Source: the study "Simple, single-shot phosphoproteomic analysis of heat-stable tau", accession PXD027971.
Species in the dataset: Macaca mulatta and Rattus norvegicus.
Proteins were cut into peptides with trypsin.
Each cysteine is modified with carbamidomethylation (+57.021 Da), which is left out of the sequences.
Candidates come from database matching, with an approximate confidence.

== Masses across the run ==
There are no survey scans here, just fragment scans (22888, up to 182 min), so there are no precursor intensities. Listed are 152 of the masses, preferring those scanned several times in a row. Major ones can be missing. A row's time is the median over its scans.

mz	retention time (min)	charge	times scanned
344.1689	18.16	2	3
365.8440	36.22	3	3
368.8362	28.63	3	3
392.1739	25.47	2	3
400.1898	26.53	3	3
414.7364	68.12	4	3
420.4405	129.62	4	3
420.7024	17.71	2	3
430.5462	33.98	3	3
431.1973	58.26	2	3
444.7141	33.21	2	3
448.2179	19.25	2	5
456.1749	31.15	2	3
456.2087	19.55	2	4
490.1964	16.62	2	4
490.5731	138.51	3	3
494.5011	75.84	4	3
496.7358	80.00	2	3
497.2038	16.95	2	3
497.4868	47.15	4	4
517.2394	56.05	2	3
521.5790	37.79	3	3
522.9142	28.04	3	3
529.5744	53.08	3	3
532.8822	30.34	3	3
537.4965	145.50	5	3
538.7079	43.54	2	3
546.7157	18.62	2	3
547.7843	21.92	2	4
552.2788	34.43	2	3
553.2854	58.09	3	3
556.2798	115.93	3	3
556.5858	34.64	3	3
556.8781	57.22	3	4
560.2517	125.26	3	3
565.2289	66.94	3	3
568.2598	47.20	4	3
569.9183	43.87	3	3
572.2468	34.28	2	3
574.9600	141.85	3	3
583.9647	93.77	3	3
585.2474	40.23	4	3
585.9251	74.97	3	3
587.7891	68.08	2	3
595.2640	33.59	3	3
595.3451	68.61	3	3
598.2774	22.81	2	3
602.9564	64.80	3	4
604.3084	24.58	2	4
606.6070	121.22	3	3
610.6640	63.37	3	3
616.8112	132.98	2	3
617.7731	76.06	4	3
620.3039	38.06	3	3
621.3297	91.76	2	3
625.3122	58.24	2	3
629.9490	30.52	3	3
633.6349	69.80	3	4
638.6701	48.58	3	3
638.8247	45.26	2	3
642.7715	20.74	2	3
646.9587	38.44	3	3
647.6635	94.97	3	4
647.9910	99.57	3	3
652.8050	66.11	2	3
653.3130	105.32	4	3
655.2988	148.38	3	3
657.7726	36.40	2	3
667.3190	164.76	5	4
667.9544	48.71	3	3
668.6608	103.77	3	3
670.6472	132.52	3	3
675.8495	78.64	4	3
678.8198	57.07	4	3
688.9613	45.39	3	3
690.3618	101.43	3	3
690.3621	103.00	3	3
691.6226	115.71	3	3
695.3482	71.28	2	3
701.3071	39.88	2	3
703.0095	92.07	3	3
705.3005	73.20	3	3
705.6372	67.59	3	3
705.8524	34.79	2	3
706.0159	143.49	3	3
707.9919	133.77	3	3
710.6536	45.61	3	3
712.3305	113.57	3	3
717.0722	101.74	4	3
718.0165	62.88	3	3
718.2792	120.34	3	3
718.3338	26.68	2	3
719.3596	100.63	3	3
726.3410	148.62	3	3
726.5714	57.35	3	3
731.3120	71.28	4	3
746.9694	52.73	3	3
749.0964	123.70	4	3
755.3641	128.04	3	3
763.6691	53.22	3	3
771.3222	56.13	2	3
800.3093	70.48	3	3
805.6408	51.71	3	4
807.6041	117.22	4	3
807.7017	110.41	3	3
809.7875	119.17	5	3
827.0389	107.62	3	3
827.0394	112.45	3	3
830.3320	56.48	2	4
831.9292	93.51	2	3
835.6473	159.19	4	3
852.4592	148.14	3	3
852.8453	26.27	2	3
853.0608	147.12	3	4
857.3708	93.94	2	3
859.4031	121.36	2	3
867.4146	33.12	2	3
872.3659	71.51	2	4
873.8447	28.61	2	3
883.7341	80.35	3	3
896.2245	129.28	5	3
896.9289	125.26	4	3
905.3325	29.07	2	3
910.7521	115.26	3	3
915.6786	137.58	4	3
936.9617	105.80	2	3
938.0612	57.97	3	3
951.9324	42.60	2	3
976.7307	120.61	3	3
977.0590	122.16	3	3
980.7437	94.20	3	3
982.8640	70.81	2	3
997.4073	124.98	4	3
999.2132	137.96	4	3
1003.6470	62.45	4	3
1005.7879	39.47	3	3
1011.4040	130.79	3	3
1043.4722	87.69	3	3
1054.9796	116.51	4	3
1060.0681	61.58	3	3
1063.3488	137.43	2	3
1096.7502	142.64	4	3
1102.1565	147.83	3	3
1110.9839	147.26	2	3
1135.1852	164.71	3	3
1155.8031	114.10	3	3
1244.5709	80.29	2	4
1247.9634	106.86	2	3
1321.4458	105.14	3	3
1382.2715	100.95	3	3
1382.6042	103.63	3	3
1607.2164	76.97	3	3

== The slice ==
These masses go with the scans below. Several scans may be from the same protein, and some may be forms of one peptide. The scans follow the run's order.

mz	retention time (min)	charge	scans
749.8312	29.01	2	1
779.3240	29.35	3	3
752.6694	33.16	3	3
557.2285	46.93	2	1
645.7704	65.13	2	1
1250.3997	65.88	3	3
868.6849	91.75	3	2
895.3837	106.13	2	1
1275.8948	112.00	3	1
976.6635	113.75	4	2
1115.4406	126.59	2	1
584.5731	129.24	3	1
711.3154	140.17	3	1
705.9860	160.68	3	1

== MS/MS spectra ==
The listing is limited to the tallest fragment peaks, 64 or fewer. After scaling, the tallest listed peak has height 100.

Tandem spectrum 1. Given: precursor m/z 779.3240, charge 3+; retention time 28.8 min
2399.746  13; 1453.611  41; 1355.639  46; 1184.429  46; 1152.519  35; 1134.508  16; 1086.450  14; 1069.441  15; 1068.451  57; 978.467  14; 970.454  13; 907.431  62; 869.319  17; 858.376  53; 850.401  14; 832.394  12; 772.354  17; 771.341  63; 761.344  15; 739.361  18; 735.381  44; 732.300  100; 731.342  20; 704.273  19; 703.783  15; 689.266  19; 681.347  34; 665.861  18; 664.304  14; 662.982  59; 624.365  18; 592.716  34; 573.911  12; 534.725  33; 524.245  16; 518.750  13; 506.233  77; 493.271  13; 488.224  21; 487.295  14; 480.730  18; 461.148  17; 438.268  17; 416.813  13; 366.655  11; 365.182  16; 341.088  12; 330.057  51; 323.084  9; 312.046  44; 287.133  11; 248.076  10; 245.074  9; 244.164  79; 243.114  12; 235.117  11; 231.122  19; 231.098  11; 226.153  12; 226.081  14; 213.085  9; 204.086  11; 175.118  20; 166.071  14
Rank 1: EEKHPASAQSSPSS(ph)TPHSS(ph)PK
Match probability: 0.45
Other candidates: EEKHPASAQSSPSST(ph)PHSS(ph)PK [0.15]; EEKHPASAQSSPS(ph)STPHSS(ph)PK [0.15]; EEKHPASAQSSPSS(ph)TPHS(ph)SPK [0.05]; something else [0.20]
Same sequence; the site is what is uncertain.
Peaks accounted for, assuming the first: 226.15: y2-H2O | 231.10: a2 | 244.16: y2 | 287.13: internal SAQ | 366.66: y6^2 | 480.73: b9-H2O^2 | 506.23: b4-H2O | 524.25: b4 | 592.72: y10^2 | 732.30: y6 | 735.38: y7-H3PO4 | 761.34: b7-H2O | 832.39: b8-H2O | 850.40: b8 | 978.47: b9 | 1086.45: y10-H3PO4 | 1134.51: b11-H2O | 1152.52: b11 | 1184.43: y10

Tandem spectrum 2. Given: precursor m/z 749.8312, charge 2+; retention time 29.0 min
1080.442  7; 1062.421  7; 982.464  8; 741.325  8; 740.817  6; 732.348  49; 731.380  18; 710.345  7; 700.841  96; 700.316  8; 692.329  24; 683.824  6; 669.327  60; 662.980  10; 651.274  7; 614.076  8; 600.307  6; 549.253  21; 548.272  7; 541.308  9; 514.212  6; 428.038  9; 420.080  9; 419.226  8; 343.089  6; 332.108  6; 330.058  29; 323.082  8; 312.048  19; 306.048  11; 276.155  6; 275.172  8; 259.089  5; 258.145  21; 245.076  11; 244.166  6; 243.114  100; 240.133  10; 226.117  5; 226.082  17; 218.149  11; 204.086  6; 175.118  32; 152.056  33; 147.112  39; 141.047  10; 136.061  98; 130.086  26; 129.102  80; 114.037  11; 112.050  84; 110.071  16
Rank 1: DSLRQS(ph)PSEGSQK
Match probability: 0.95
Other candidates: none close
Peaks accounted for: 129.10: y1-H2O | 130.09: y1-NH3 | 147.11: y1 | 258.15: y2-NH3 | 275.17: y2 | 419.23: y4 | 514.21: y9^2 | 548.27: y5 | 600.31: b5 | 669.33: b6-H3PO4 | 692.33: y12^2 | 700.84: prec-H3PO4^2 | 732.35: y7 | 740.82: prec-H2O^2 | 741.33: prec-NH3^2 | 982.46: b9-H3PO4 | 1062.42: b9-H2O | 1080.44: b9

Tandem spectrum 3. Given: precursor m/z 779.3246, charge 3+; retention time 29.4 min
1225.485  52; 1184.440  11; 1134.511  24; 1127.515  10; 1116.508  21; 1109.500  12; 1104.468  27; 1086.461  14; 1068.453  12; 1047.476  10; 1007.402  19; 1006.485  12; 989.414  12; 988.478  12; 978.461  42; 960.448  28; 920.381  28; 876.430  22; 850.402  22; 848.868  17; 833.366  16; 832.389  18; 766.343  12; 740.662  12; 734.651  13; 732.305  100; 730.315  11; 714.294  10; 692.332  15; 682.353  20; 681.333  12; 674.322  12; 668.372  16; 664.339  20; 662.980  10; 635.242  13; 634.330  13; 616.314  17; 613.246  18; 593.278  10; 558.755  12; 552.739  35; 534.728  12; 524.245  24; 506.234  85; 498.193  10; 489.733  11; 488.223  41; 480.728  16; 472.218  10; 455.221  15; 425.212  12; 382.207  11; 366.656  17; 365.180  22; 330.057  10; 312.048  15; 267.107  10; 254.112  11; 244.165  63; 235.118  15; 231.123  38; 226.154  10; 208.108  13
Rank 1: EEKHPASAQSS(ph)PSSTPHSS(ph)PK
Match probability: 0.80
Other candidates: EEKHPASAQSS(ph)PSSTPHS(ph)SPK [0.10]
Same sequence; the site is what is uncertain.
Peaks accounted for, assuming the first: 226.15: y2-H2O | 235.12: internal HP | 244.17: y2 | 254.11: b4-NH3^2 | 366.66: y6^2 | 455.22: y9-H3PO4^2 | 480.73: b9-H2O^2 | 489.73: b9^2 | 498.19: y4 | 506.23: b4-H2O | 524.25: b4 | 552.74: y10^2 | 634.33: y6-H3PO4 | 664.34: a6 | 674.32: b6-H2O | 692.33: b6 | 714.29: y6-H2O | 730.32: y14-H3PO4^2 | 732.31: y6 | 832.39: b8-H2O | 850.40: b8 | 920.38: y8 | 960.45: b9-H2O | 978.46: b9 | 989.41: y9-H2O | 1006.49: y10-H3PO4 | 1047.48: b10-H2O | 1086.46: y10-H2O | 1104.47: y10 | 1134.51: b11-H3PO4

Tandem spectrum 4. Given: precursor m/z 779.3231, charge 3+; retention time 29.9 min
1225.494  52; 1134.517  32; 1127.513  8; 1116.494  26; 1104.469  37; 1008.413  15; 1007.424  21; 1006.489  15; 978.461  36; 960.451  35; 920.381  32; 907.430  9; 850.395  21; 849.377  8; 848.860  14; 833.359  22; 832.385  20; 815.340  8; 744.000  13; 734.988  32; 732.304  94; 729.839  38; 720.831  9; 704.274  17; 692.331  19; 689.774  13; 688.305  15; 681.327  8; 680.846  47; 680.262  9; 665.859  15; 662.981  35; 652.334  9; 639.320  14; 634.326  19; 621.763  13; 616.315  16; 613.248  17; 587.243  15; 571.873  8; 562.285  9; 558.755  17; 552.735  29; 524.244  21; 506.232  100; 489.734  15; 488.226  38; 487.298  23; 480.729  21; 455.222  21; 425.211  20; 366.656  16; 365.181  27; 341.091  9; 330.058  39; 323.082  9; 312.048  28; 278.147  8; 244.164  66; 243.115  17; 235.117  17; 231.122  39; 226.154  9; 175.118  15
Rank 1: EEKHPASAQSS(ph)PSSTPHSS(ph)PK
Match probability: 0.80
Other candidates: EEKHPASAQSS(ph)PSSTPHS(ph)SPK [0.10]
Same sequence; the site is what is uncertain.
Peaks accounted for, assuming the first: 226.15: y2-H2O | 235.12: internal HP | 244.16: y2 | 366.66: y6^2 | 455.22: y9-H3PO4^2 | 480.73: b9-H2O^2 | 489.73: b9^2 | 506.23: b4-H2O | 524.24: b4 | 552.74: y10^2 | 587.24: y11-H3PO4^2 | 634.33: y6-H3PO4 | 692.33: b6 | 732.30: y6 | 815.34: y7-H2O | 832.39: b8-H2O | 833.36: y7 | 850.40: b8 | 920.38: y8 | 960.45: b9-H2O | 978.46: b9 | 1006.49: y10-H3PO4 | 1007.42: y9 | 1104.47: y10 | 1134.52: b11-H3PO4

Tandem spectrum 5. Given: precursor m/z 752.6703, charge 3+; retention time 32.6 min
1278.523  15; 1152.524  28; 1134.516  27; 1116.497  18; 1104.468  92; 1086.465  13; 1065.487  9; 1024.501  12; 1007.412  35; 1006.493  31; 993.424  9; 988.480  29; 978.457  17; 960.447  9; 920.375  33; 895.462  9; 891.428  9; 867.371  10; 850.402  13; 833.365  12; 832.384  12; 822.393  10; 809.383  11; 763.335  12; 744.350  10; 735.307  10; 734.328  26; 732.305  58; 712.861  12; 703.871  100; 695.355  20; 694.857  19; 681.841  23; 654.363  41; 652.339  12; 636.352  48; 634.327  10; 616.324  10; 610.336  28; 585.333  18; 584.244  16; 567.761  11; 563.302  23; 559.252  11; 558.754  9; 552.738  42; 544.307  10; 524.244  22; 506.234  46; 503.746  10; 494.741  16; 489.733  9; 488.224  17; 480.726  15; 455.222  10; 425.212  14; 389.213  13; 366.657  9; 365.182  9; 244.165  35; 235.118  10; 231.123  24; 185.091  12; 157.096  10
Rank 1: EEKHPASAQSSPSSTPHSS(ph)PK
Match probability: 0.85
Other candidates: EEKHPASAQSSPSSTPHS(ph)SPK [0.10]
Same sequence; the site is what is uncertain.
Peaks accounted for, assuming the first: 157.10: y3-H3PO4^2 | 185.09: b3-H2O^2 | 235.12: internal HP | 244.17: y2 | 366.66: y6^2 | 455.22: y9-H3PO4^2 | 480.73: b9-H2O^2 | 489.73: b9^2 | 503.75: y10-H3PO4^2 | 506.23: b4-H2O | 524.24: b4 | 552.74: y10^2 | 567.76: b11-H2O^2 | 634.33: y6-H3PO4 | 732.31: y6 | 832.38: b8-H2O | 850.40: b8 | 960.45: b9-H2O | 978.46: b9 | 1006.49: y10-H3PO4 | 1007.41: y9 | 1065.49: b10 | 1086.47: y10-H2O | 1104.47: y10 | 1134.52: b11-H2O | 1152.52: b11 | 1278.52: y12

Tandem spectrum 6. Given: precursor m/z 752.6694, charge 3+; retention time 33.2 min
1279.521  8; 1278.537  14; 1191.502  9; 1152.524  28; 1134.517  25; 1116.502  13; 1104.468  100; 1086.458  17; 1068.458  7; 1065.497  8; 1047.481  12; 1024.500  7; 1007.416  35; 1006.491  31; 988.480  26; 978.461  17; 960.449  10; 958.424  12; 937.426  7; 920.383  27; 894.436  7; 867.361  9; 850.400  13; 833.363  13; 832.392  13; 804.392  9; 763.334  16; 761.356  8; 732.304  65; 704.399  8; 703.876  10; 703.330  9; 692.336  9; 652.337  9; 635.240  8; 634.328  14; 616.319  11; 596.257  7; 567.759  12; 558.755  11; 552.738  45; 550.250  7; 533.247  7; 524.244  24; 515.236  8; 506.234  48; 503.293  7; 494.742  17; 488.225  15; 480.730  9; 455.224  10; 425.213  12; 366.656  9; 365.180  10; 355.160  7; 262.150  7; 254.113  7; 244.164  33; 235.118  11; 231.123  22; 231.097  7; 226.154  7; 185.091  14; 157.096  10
Same precursor as scan 5. Recurring here: that scan's b11, y2, y6, y6^2, y9, y10, y10^2 and y12.
Rank 1: EEKHPASAQSSPSSTPHSS(ph)PK
Match probability: 0.90
Other candidates: EEKHPASAQSSPSSTPHS(ph)SPK [0.10]
Same sequence; the site is what is uncertain.
Peaks accounted for, assuming the first: 157.10: y3-H3PO4^2 | 185.09: b3-H2O^2 | 226.15: y2-H2O | 231.10: a2 | 235.12: internal HP | 244.16: y2 | 254.11: b4-NH3^2 | 366.66: y6^2 | 455.22: y9-H3PO4^2 | 480.73: b9-H2O^2 | 506.23: b4-H2O | 524.24: b4 | 533.25: b10^2 | 552.74: y10^2 | 567.76: b11-H2O^2 | 596.26: y11^2 | 634.33: y6-H3PO4 | 692.34: b6 | 732.30: y6 | 761.36: b7-H2O | 832.39: b8-H2O | 850.40: b8 | 920.38: y8 | 960.45: b9-H2O | 978.46: b9 | 1006.49: y10-H3PO4 | 1007.42: y9 | 1047.48: b10-H2O | 1065.50: b10 | 1086.46: y10-H2O | 1104.47: y10 | 1134.52: b11-H2O | 1152.52: b11 | 1191.50: y11 | 1278.54: y12

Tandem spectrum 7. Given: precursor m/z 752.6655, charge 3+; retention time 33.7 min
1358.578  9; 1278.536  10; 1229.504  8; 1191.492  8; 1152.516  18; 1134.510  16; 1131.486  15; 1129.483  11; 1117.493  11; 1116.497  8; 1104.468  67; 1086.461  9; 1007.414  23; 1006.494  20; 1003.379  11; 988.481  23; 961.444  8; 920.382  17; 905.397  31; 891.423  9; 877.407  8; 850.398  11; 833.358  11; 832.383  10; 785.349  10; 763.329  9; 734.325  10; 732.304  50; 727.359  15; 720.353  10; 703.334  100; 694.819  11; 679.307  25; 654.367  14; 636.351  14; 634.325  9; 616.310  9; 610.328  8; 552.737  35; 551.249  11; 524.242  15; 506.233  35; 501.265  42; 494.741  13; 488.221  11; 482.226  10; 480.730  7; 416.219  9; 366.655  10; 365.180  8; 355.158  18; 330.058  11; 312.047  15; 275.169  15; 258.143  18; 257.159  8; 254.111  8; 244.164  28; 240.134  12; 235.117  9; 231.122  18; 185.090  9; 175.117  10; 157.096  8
Same precursor as scan 6. Shared peaks include scan 6's y6, y6^2, y8, y9, y10, y10^2, y11 and y12.
Rank 1: EEKHPASAQSSPSSTPHSS(ph)PK
Match probability: 0.75
Other candidates: EEKHPASAQSSPSSTPHS(ph)SPK [0.10]
Same sequence; the site is what is uncertain.
Peaks accounted for, assuming the first: 157.10: y3-H3PO4^2 | 185.09: b3-H2O^2 | 235.12: internal HP | 240.13: internal EK-H2O | 244.16: y2 | 254.11: b4-NH3^2 | 258.14: internal EK | 366.66: y6^2 | 480.73: b9-H2O^2 | 506.23: b4-H2O | 524.24: b4 | 552.74: y10^2 | 634.33: y6-H3PO4 | 732.30: y6 | 832.38: b8-H2O | 833.36: y7 | 850.40: b8 | 920.38: y8 | 1006.49: y10-H3PO4 | 1007.41: y9 | 1086.46: y10-H2O | 1104.47: y10 | 1134.51: b11-H2O | 1152.52: b11 | 1191.49: y11 | 1278.54: y12

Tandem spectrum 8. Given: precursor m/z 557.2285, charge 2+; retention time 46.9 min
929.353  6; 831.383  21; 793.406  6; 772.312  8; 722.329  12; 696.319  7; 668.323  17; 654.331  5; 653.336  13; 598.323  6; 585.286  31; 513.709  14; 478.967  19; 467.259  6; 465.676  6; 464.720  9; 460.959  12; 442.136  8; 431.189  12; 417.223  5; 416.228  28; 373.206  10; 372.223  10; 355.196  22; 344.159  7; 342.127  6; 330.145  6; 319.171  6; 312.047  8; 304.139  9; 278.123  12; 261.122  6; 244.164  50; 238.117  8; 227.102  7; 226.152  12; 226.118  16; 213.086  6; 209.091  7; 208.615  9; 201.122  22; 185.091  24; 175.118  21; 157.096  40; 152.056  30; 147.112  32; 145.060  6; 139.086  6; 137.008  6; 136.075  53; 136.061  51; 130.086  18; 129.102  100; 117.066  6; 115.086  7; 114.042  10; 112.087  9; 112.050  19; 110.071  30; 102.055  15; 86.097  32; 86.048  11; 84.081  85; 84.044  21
Rank 1: SPYT(ph)PDEPK
Match probability: 0.99
Other candidates: none close
Peaks accounted for: 84.04: E-H2O immonium | 84.08: K-NH3 immonium | 102.06: E immonium | 129.10: y1-H2O | 130.09: y1-NH3 | 136.08: Y immonium | 147.11: y1 | 157.10: a2 | 185.09: b2 | 226.15: y2-H2O | 244.16: y2 | 330.15: b3-H2O | 342.13: internal PDE | 355.20: y3-H2O | 373.21: y3 | 431.19: b4-H3PO4 | 442.14: internal PYT(ph) | 464.72: y8-H3PO4^2 | 513.71: y8^2 | 585.29: y5 | 668.32: y6-H3PO4 | 772.31: b7-H3PO4 | 831.38: y7-H3PO4 | 929.35: y7

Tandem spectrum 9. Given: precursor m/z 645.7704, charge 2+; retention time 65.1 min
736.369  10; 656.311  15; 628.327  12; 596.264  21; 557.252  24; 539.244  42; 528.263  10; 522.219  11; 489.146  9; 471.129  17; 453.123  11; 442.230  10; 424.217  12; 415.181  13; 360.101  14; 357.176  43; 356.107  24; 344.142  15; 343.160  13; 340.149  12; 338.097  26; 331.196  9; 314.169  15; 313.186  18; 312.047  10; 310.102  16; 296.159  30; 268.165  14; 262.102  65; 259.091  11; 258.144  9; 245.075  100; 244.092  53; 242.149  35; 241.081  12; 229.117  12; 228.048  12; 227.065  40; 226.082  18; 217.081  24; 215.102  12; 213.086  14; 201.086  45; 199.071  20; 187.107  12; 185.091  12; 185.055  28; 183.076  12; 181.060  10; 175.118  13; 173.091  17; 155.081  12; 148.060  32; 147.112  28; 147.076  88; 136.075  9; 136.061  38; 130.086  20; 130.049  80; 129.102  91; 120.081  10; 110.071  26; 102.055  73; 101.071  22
Rank 1: EALQDVEDEN(deam)Q
Match probability: 0.65
Other candidates: EALQDVEDENQ(deam) [0.35]
Same sequence; the site is what is uncertain.
Peaks accounted for, assuming the first: 101.07: Q immonium | 102.06: a1 | 130.05: y1-NH3 | 147.08: y1 | 173.09: a2 | 183.08: b2-H2O | 201.09: b2 | 244.09: y2-H2O | 245.08: y2-NH3 | 262.10: y2 | 296.16: b3-H2O | 313.19: internal ALQ | 314.17: b3 | 343.16: internal QDV | 344.14: internal DVE | 357.18: internal LQD | 360.10: internal DEN(deam) | 424.22: b4-H2O | 442.23: b4 | 489.15: y4-NH3 | 539.24: b5-H2O | 557.25: b5

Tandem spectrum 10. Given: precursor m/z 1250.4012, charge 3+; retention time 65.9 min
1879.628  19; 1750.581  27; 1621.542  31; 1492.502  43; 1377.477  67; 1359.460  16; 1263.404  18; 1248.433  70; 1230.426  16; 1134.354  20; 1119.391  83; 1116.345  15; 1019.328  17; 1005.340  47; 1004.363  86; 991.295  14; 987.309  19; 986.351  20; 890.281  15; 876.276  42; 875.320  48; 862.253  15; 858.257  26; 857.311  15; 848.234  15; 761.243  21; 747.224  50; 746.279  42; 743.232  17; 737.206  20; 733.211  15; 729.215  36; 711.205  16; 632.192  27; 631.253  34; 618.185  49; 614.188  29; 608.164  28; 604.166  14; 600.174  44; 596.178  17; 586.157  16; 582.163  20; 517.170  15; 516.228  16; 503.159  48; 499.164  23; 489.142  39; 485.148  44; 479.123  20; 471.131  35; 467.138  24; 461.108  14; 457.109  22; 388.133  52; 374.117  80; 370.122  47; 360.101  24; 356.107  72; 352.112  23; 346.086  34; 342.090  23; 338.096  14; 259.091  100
Rank 1: KEEEDDEEDEEDEEEEEEEEDEDEEEDDDD
Match probability: 0.98
Other candidates: none close
Peaks accounted for: 342.09: internal EDD-H2O | 346.09: y3-H2O | 356.11: internal EED-H2O | 360.10: internal EDD | 370.12: internal EEE-H2O | 374.12: internal EED | 388.13: internal EEE | 461.11: y4-H2O | 479.12: y4 | 489.14: internal EEDD | 503.16: internal EEED | 516.23: b4 | 608.16: y5 | 631.25: b5 | 737.21: y6 | 746.28: b6 | 848.23: y7-H2O | 857.31: b7-H2O | 875.32: b7 | 986.35: b8-H2O | 1004.36: b8 | 1119.39: b9 | 1230.43: b10-H2O | 1248.43: b10 | 1359.46: b11-H2O | 1377.48: b11 | 1492.50: b12 | 1621.54: b13 | 1750.58: b14 | 1879.63: b15

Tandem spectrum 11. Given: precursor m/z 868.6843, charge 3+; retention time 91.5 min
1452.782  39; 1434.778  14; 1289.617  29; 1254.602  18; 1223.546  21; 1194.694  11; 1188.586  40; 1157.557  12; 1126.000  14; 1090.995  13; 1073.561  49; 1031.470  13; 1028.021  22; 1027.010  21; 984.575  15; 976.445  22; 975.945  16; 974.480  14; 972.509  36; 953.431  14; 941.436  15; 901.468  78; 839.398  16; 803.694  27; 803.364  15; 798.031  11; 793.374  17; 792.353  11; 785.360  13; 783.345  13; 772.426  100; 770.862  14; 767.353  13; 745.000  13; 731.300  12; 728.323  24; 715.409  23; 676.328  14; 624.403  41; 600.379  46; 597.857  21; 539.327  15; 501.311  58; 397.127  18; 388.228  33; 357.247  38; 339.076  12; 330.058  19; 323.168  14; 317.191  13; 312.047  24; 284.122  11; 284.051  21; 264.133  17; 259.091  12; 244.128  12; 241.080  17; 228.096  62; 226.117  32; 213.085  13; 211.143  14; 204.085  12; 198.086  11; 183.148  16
Rank 1: S(ph)ASTES(ph)GFHNHTDTAEGDVLAAAR
Match probability: 0.55
Other candidates: SAS(ph)TES(ph)GFHNHTDTAEGDVLAAAR [0.40]
Same sequence; the site is what is uncertain.
Peaks accounted for, assuming the first: 228.10: b3-H3PO4 | 317.19: y3 | 388.23: y4 | 501.31: y5 | 600.38: y6 | 715.41: y7 | 770.86: y15^2 | 772.43: y8 | 839.40: y16^2 | 901.47: y9 | 941.44: y18^2 | 972.51: y10 | 975.95: y19-H3PO4^2 | 976.45: y19-H3PO4^2 iso1 | 1073.56: y11 | 1091.00: y21-H3PO4^2 | 1188.59: y12 | 1289.62: y13

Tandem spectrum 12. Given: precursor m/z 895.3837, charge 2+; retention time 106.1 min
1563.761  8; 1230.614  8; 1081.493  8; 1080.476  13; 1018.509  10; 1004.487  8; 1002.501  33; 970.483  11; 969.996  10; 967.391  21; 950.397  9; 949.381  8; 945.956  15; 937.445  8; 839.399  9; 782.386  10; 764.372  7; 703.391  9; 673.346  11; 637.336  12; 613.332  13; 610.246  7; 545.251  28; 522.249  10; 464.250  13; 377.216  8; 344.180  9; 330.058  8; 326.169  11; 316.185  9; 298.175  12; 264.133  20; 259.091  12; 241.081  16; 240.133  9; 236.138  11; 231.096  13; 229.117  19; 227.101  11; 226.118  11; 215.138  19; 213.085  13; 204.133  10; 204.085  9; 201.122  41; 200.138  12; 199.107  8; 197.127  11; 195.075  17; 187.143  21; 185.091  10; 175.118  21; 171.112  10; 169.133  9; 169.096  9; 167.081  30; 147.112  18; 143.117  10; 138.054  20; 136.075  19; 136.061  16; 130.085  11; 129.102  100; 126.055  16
Rank 1: no reliable match

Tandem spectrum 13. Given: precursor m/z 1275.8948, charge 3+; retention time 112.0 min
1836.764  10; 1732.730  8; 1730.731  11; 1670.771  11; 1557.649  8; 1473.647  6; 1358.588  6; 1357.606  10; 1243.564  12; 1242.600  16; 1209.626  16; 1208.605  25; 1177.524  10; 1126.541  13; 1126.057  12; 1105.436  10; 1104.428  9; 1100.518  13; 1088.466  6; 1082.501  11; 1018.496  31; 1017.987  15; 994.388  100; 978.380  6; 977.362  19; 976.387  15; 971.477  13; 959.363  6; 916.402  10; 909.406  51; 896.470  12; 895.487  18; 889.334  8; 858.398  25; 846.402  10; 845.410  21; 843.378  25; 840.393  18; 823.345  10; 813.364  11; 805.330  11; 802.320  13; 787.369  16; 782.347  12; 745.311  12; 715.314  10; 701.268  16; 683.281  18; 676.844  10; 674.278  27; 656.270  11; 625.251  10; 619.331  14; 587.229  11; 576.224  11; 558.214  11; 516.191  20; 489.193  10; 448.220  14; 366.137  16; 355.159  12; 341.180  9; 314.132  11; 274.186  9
Rank 1: LAGDMGELALEGAEGQAEGSTPDKEASSQPESSDANTSS picked at isotope +2
Match probability: 0.55
Other candidates: something else [0.45]
Peaks accounted for: 314.13: internal TPD | 341.18: internal PDK | 355.16: internal QPE | 516.19: internal PESSD | 576.22: y6-H2O | 587.23: internal PESSDA | 656.27: b7-H2O | 674.28: b7 | 787.37: b8 | 840.39: b9-H2O | 858.40: b9 | 971.48: b10 | 976.39: y10-H2O | 977.36: y10-NH3 | 994.39: y10 | 1082.50: b11-H2O | 1100.52: b11 | 1104.43: y11-H2O | 1105.44: y11-NH3 | 1357.61: b14 | 1836.76: y18

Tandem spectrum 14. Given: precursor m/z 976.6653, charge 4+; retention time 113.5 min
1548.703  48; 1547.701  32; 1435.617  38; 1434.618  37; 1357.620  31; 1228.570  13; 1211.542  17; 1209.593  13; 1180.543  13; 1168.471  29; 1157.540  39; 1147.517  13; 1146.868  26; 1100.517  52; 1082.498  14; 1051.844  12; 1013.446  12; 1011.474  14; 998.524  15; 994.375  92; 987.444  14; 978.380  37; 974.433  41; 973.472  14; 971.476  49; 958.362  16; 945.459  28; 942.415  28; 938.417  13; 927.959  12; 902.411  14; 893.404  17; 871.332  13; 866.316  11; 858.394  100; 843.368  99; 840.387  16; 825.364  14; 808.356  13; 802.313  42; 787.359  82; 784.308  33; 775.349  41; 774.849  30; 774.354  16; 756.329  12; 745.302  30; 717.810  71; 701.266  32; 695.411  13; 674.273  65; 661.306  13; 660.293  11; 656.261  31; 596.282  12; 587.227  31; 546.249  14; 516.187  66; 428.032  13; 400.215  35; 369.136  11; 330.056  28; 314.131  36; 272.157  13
Rank 1: LAGDMGELALEGAEGQAEGST(ph)PDKEASSQPESSDANTSS
Match probability: 0.20
Other candidates: LAGDMGELALEGAEGQAEGS(ph)TPDKEASSQPESSDANTSS [0.10]; LAGDMGELALEGAEGQAEGSTPDKEASS(ph)QPESSDANTSS [0.10]; LAGDMGELALEGAEGQAEGSTPDKEAS(ph)SQPESSDANTSS [0.10]; something else [0.50]
Same sequence; the site is what is uncertain.
Peaks accounted for, assuming the first: 314.13: internal PES | 516.19: internal PESSD | 587.23: internal PESSDA | 656.26: b7-H2O | 674.27: b7 | 787.36: b8 | 840.39: b9-H2O | 858.39: b9 | 971.48: b10 | 994.38: y10 | 1082.50: b11-H2O | 1100.52: b11 | 1157.54: b12 | 1228.57: b13 | 1357.62: b14

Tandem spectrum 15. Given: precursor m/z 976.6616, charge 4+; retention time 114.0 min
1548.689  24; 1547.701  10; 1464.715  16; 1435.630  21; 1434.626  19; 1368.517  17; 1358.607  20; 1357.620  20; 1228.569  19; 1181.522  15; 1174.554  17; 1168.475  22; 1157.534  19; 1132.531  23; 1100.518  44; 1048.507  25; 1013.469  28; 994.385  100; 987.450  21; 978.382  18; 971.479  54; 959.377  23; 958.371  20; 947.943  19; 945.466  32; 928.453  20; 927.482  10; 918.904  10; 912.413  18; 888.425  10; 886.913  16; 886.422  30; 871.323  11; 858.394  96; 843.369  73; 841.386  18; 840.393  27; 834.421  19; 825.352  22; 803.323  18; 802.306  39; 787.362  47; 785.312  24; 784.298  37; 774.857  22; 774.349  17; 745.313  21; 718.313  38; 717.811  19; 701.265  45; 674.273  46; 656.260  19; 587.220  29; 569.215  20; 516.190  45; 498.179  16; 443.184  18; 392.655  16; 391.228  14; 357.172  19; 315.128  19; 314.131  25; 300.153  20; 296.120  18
Rank 1: LAGDMGELALEGAEGQAEGST(ph)PDKEASSQPESSDANTSS
Match probability: 0.35
Other candidates: LAGDMGELALEGAEGQAEGS(ph)TPDKEASSQPESSDANTSS [0.20]; LAGDMGELALEGAEGQAEGSTPDKEAS(ph)SQPESSDANTSS [0.20]; LAGDMGELALEGAEGQAEGSTPDKEASS(ph)QPESSDANTSS [0.20]
Same sequence; the site is what is uncertain.
Peaks accounted for, assuming the first: 296.12: internal PES-H2O | 300.15: internal GEL | 314.13: internal PES | 315.13: internal EGQ | 357.17: b4 | 516.19: internal PESSD | 587.22: internal PESSDA | 656.26: b7-H2O | 674.27: b7 | 787.36: b8 | 840.39: b9-H2O | 858.39: b9 | 971.48: b10 | 994.39: y10 | 1100.52: b11 | 1157.53: b12 | 1228.57: b13 | 1357.62: b14

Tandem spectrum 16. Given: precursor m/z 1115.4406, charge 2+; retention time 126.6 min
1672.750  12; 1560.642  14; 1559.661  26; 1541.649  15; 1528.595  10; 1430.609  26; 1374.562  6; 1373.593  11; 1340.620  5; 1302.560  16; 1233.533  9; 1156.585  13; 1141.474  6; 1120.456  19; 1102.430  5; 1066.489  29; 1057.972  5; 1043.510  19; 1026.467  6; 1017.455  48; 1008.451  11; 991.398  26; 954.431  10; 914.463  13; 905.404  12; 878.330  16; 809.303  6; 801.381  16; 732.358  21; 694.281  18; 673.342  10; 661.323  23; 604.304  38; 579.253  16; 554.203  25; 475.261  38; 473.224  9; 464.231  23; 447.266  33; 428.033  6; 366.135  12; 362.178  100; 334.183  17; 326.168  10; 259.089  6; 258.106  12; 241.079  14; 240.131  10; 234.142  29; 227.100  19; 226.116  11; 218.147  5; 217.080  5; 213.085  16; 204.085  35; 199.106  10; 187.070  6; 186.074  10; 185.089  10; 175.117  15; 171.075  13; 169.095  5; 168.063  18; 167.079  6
Rank 1: (pyro)-QLHIEGAS(ph)LELS(ph)DDDTESK
Match probability: 0.99
Other candidates: none close
Peaks accounted for: 187.07: internal EG | 217.08: internal DT | 234.14: y2 | 258.11: internal EGA | 334.18: a3 | 362.18: b3 | 447.27: a4 | 464.23: y4 | 475.26: b4 | 579.25: y5 | 604.30: b5 | 661.32: b6 | 694.28: y6 | 732.36: b7 | 801.38: b8-H3PO4 | 809.30: y7 | 878.33: y8-H3PO4 | 914.46: b9-H3PO4 | 991.40: y9-H3PO4 | 1043.51: b10-H3PO4 | 1120.46: y10-H3PO4 | 1141.47: b10 | 1156.59: b11-H3PO4 | 1233.53: y11-H3PO4 | 1528.60: y14-H3PO4

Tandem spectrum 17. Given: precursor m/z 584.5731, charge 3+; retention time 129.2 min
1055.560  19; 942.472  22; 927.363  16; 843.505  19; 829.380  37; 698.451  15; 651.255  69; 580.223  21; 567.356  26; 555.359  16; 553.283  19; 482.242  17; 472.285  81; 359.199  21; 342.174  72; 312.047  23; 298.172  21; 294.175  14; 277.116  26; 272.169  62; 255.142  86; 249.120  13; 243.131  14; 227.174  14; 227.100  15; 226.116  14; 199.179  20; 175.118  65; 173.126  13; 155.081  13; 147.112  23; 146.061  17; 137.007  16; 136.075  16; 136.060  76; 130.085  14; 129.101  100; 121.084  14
Rank 1: no confident match

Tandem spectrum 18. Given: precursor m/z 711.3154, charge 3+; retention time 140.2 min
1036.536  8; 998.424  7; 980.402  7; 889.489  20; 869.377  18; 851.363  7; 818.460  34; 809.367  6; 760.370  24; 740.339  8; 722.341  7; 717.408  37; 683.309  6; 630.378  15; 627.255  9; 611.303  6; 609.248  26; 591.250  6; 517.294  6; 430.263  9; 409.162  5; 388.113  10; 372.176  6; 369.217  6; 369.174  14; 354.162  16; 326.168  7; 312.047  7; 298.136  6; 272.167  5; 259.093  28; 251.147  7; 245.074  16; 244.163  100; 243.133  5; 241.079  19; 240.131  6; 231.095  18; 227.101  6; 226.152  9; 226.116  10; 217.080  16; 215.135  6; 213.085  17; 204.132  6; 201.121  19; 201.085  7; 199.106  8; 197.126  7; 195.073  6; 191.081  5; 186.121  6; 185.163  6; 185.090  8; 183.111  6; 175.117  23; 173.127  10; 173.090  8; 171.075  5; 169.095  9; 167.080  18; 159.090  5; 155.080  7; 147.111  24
Rank 1: EELAS(ph)DLEEM(ox)ATSSISVPK
Match probability: 0.99
Other candidates: none close
Peaks accounted for: 147.11: y1 | 155.08: internal AT-H2O | 173.09: internal AT | 173.13: internal SI-CO | 183.11: internal SI-H2O | 197.13: internal VP | 201.12: internal SI | 226.15: y2-H2O | 231.10: a2 | 241.08: b2-H2O | 243.13: internal EL | 244.16: y2 | 259.09: b2 | 354.16: b3-H2O | 372.18: b3 | 430.26: y4 | 627.26: b6-H3PO4 | 630.38: y6 | 717.41: y7 | 740.34: b7-H3PO4 | 818.46: y8 | 869.38: b8-H3PO4 | 889.49: y9 | 998.42: b9-H3PO4 | 1036.54: y10

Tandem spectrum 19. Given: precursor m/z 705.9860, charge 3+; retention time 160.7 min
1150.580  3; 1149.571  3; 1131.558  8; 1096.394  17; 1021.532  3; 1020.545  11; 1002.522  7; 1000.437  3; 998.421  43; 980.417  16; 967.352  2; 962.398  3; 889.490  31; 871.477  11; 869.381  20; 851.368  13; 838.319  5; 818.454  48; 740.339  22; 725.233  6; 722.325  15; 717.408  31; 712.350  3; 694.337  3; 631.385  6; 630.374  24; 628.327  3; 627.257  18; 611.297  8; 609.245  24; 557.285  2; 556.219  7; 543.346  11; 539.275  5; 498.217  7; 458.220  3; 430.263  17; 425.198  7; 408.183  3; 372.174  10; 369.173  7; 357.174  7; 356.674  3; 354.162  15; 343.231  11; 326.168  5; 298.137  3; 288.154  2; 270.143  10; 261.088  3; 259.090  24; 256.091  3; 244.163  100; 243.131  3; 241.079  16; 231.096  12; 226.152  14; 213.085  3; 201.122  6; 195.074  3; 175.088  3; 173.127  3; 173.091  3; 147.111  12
Relative to scan 18, this peptide measures about 15.99 Da lighter. Recurring here: that scan's b3, y1, y2, y4, y6, y7, y8 and y9.
Rank 1: EELAS(ph)DLEEMATSSISVPK
Match probability: 0.99
Other candidates: none close
Peaks accounted for: 147.11: y1 | 173.09: internal AT | 173.13: internal SI-CO | 201.12: internal SI | 226.15: y2-H2O | 231.10: a2 | 241.08: b2-H2O | 243.13: internal EL | 244.16: y2 | 259.09: b2 | 261.09: internal EM | 270.14: internal SSI-H2O | 288.15: internal SSI | 343.23: y3 | 354.16: b3-H2O | 372.17: b3 | 425.20: b4-H2O | 430.26: y4 | 543.35: y5 | 627.26: b6-H3PO4 | 630.37: y6 | 717.41: y7 | 725.23: b6 | 740.34: b7-H3PO4 | 818.45: y8 | 838.32: b7 | 869.38: b8-H3PO4 | 871.48: y9-H2O | 889.49: y9 | 967.35: b8 | 998.42: b9-H3PO4 | 1002.52: y10-H2O | 1096.39: b9 | 1131.56: y11-H2O | 1149.57: y11 | 1150.58: y11 iso1

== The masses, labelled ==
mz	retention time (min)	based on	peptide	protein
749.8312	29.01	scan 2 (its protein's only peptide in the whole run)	DSLRQS(ph)PSEGSQK	Aven (rests on one peptide)
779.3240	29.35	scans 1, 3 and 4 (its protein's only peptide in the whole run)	EEKHPASAQSS(ph)PSSTPHSS(ph)PK (site uncertain)	P33monox (rests on one peptide)
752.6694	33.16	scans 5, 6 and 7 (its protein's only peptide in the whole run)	EEKHPASAQSSPSSTPHSS(ph)PK (site uncertain)	P33monox (rests on one peptide)
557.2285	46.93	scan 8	SPYT(ph)PDEPK	APBA1
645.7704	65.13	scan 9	EALQDVEDEN(deam)Q (site uncertain)	Ywhae
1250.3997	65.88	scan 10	KEEEDDEEDEEDEEEEEEEEDEDEEEDDDD	Hmgb1
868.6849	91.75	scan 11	S(ph)ASTES(ph)GFHNHTDTAEGDVLAAAR (site uncertain)	APBA1
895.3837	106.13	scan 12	unassigned	-
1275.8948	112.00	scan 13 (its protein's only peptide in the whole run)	LAGDMGELALEGAEGQAEGSTPDKEASSQPESSDANTSS picked at isotope +2 (uncertain)	Pkig, if the peptide is right (rests on one peptide)
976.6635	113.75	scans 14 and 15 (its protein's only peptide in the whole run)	LAGDMGELALEGAEGQAEGST(ph)PDKEASSQPESSDANTSS (site uncertain)	Pkig (rests on one peptide)
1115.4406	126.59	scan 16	(pyro)-QLHIEGAS(ph)LELS(ph)DDDTESK	Myh10
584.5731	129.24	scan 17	unassigned	-
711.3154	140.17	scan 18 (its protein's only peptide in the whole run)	EELAS(ph)DLEEM(ox)ATSSISVPK	Nop56 (rests on one peptide)
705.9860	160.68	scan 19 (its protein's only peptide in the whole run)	EELAS(ph)DLEEMATSSISVPK	Nop56 (rests on one peptide)

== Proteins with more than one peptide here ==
- Scans 8 and 11: 2 peptides of Amyloid beta A4 protein-binding family A member 1 (APBA1, H9FTT1, Macaca mulatta). These scans cover residues 79-102 and 368-376 of its 838 residues.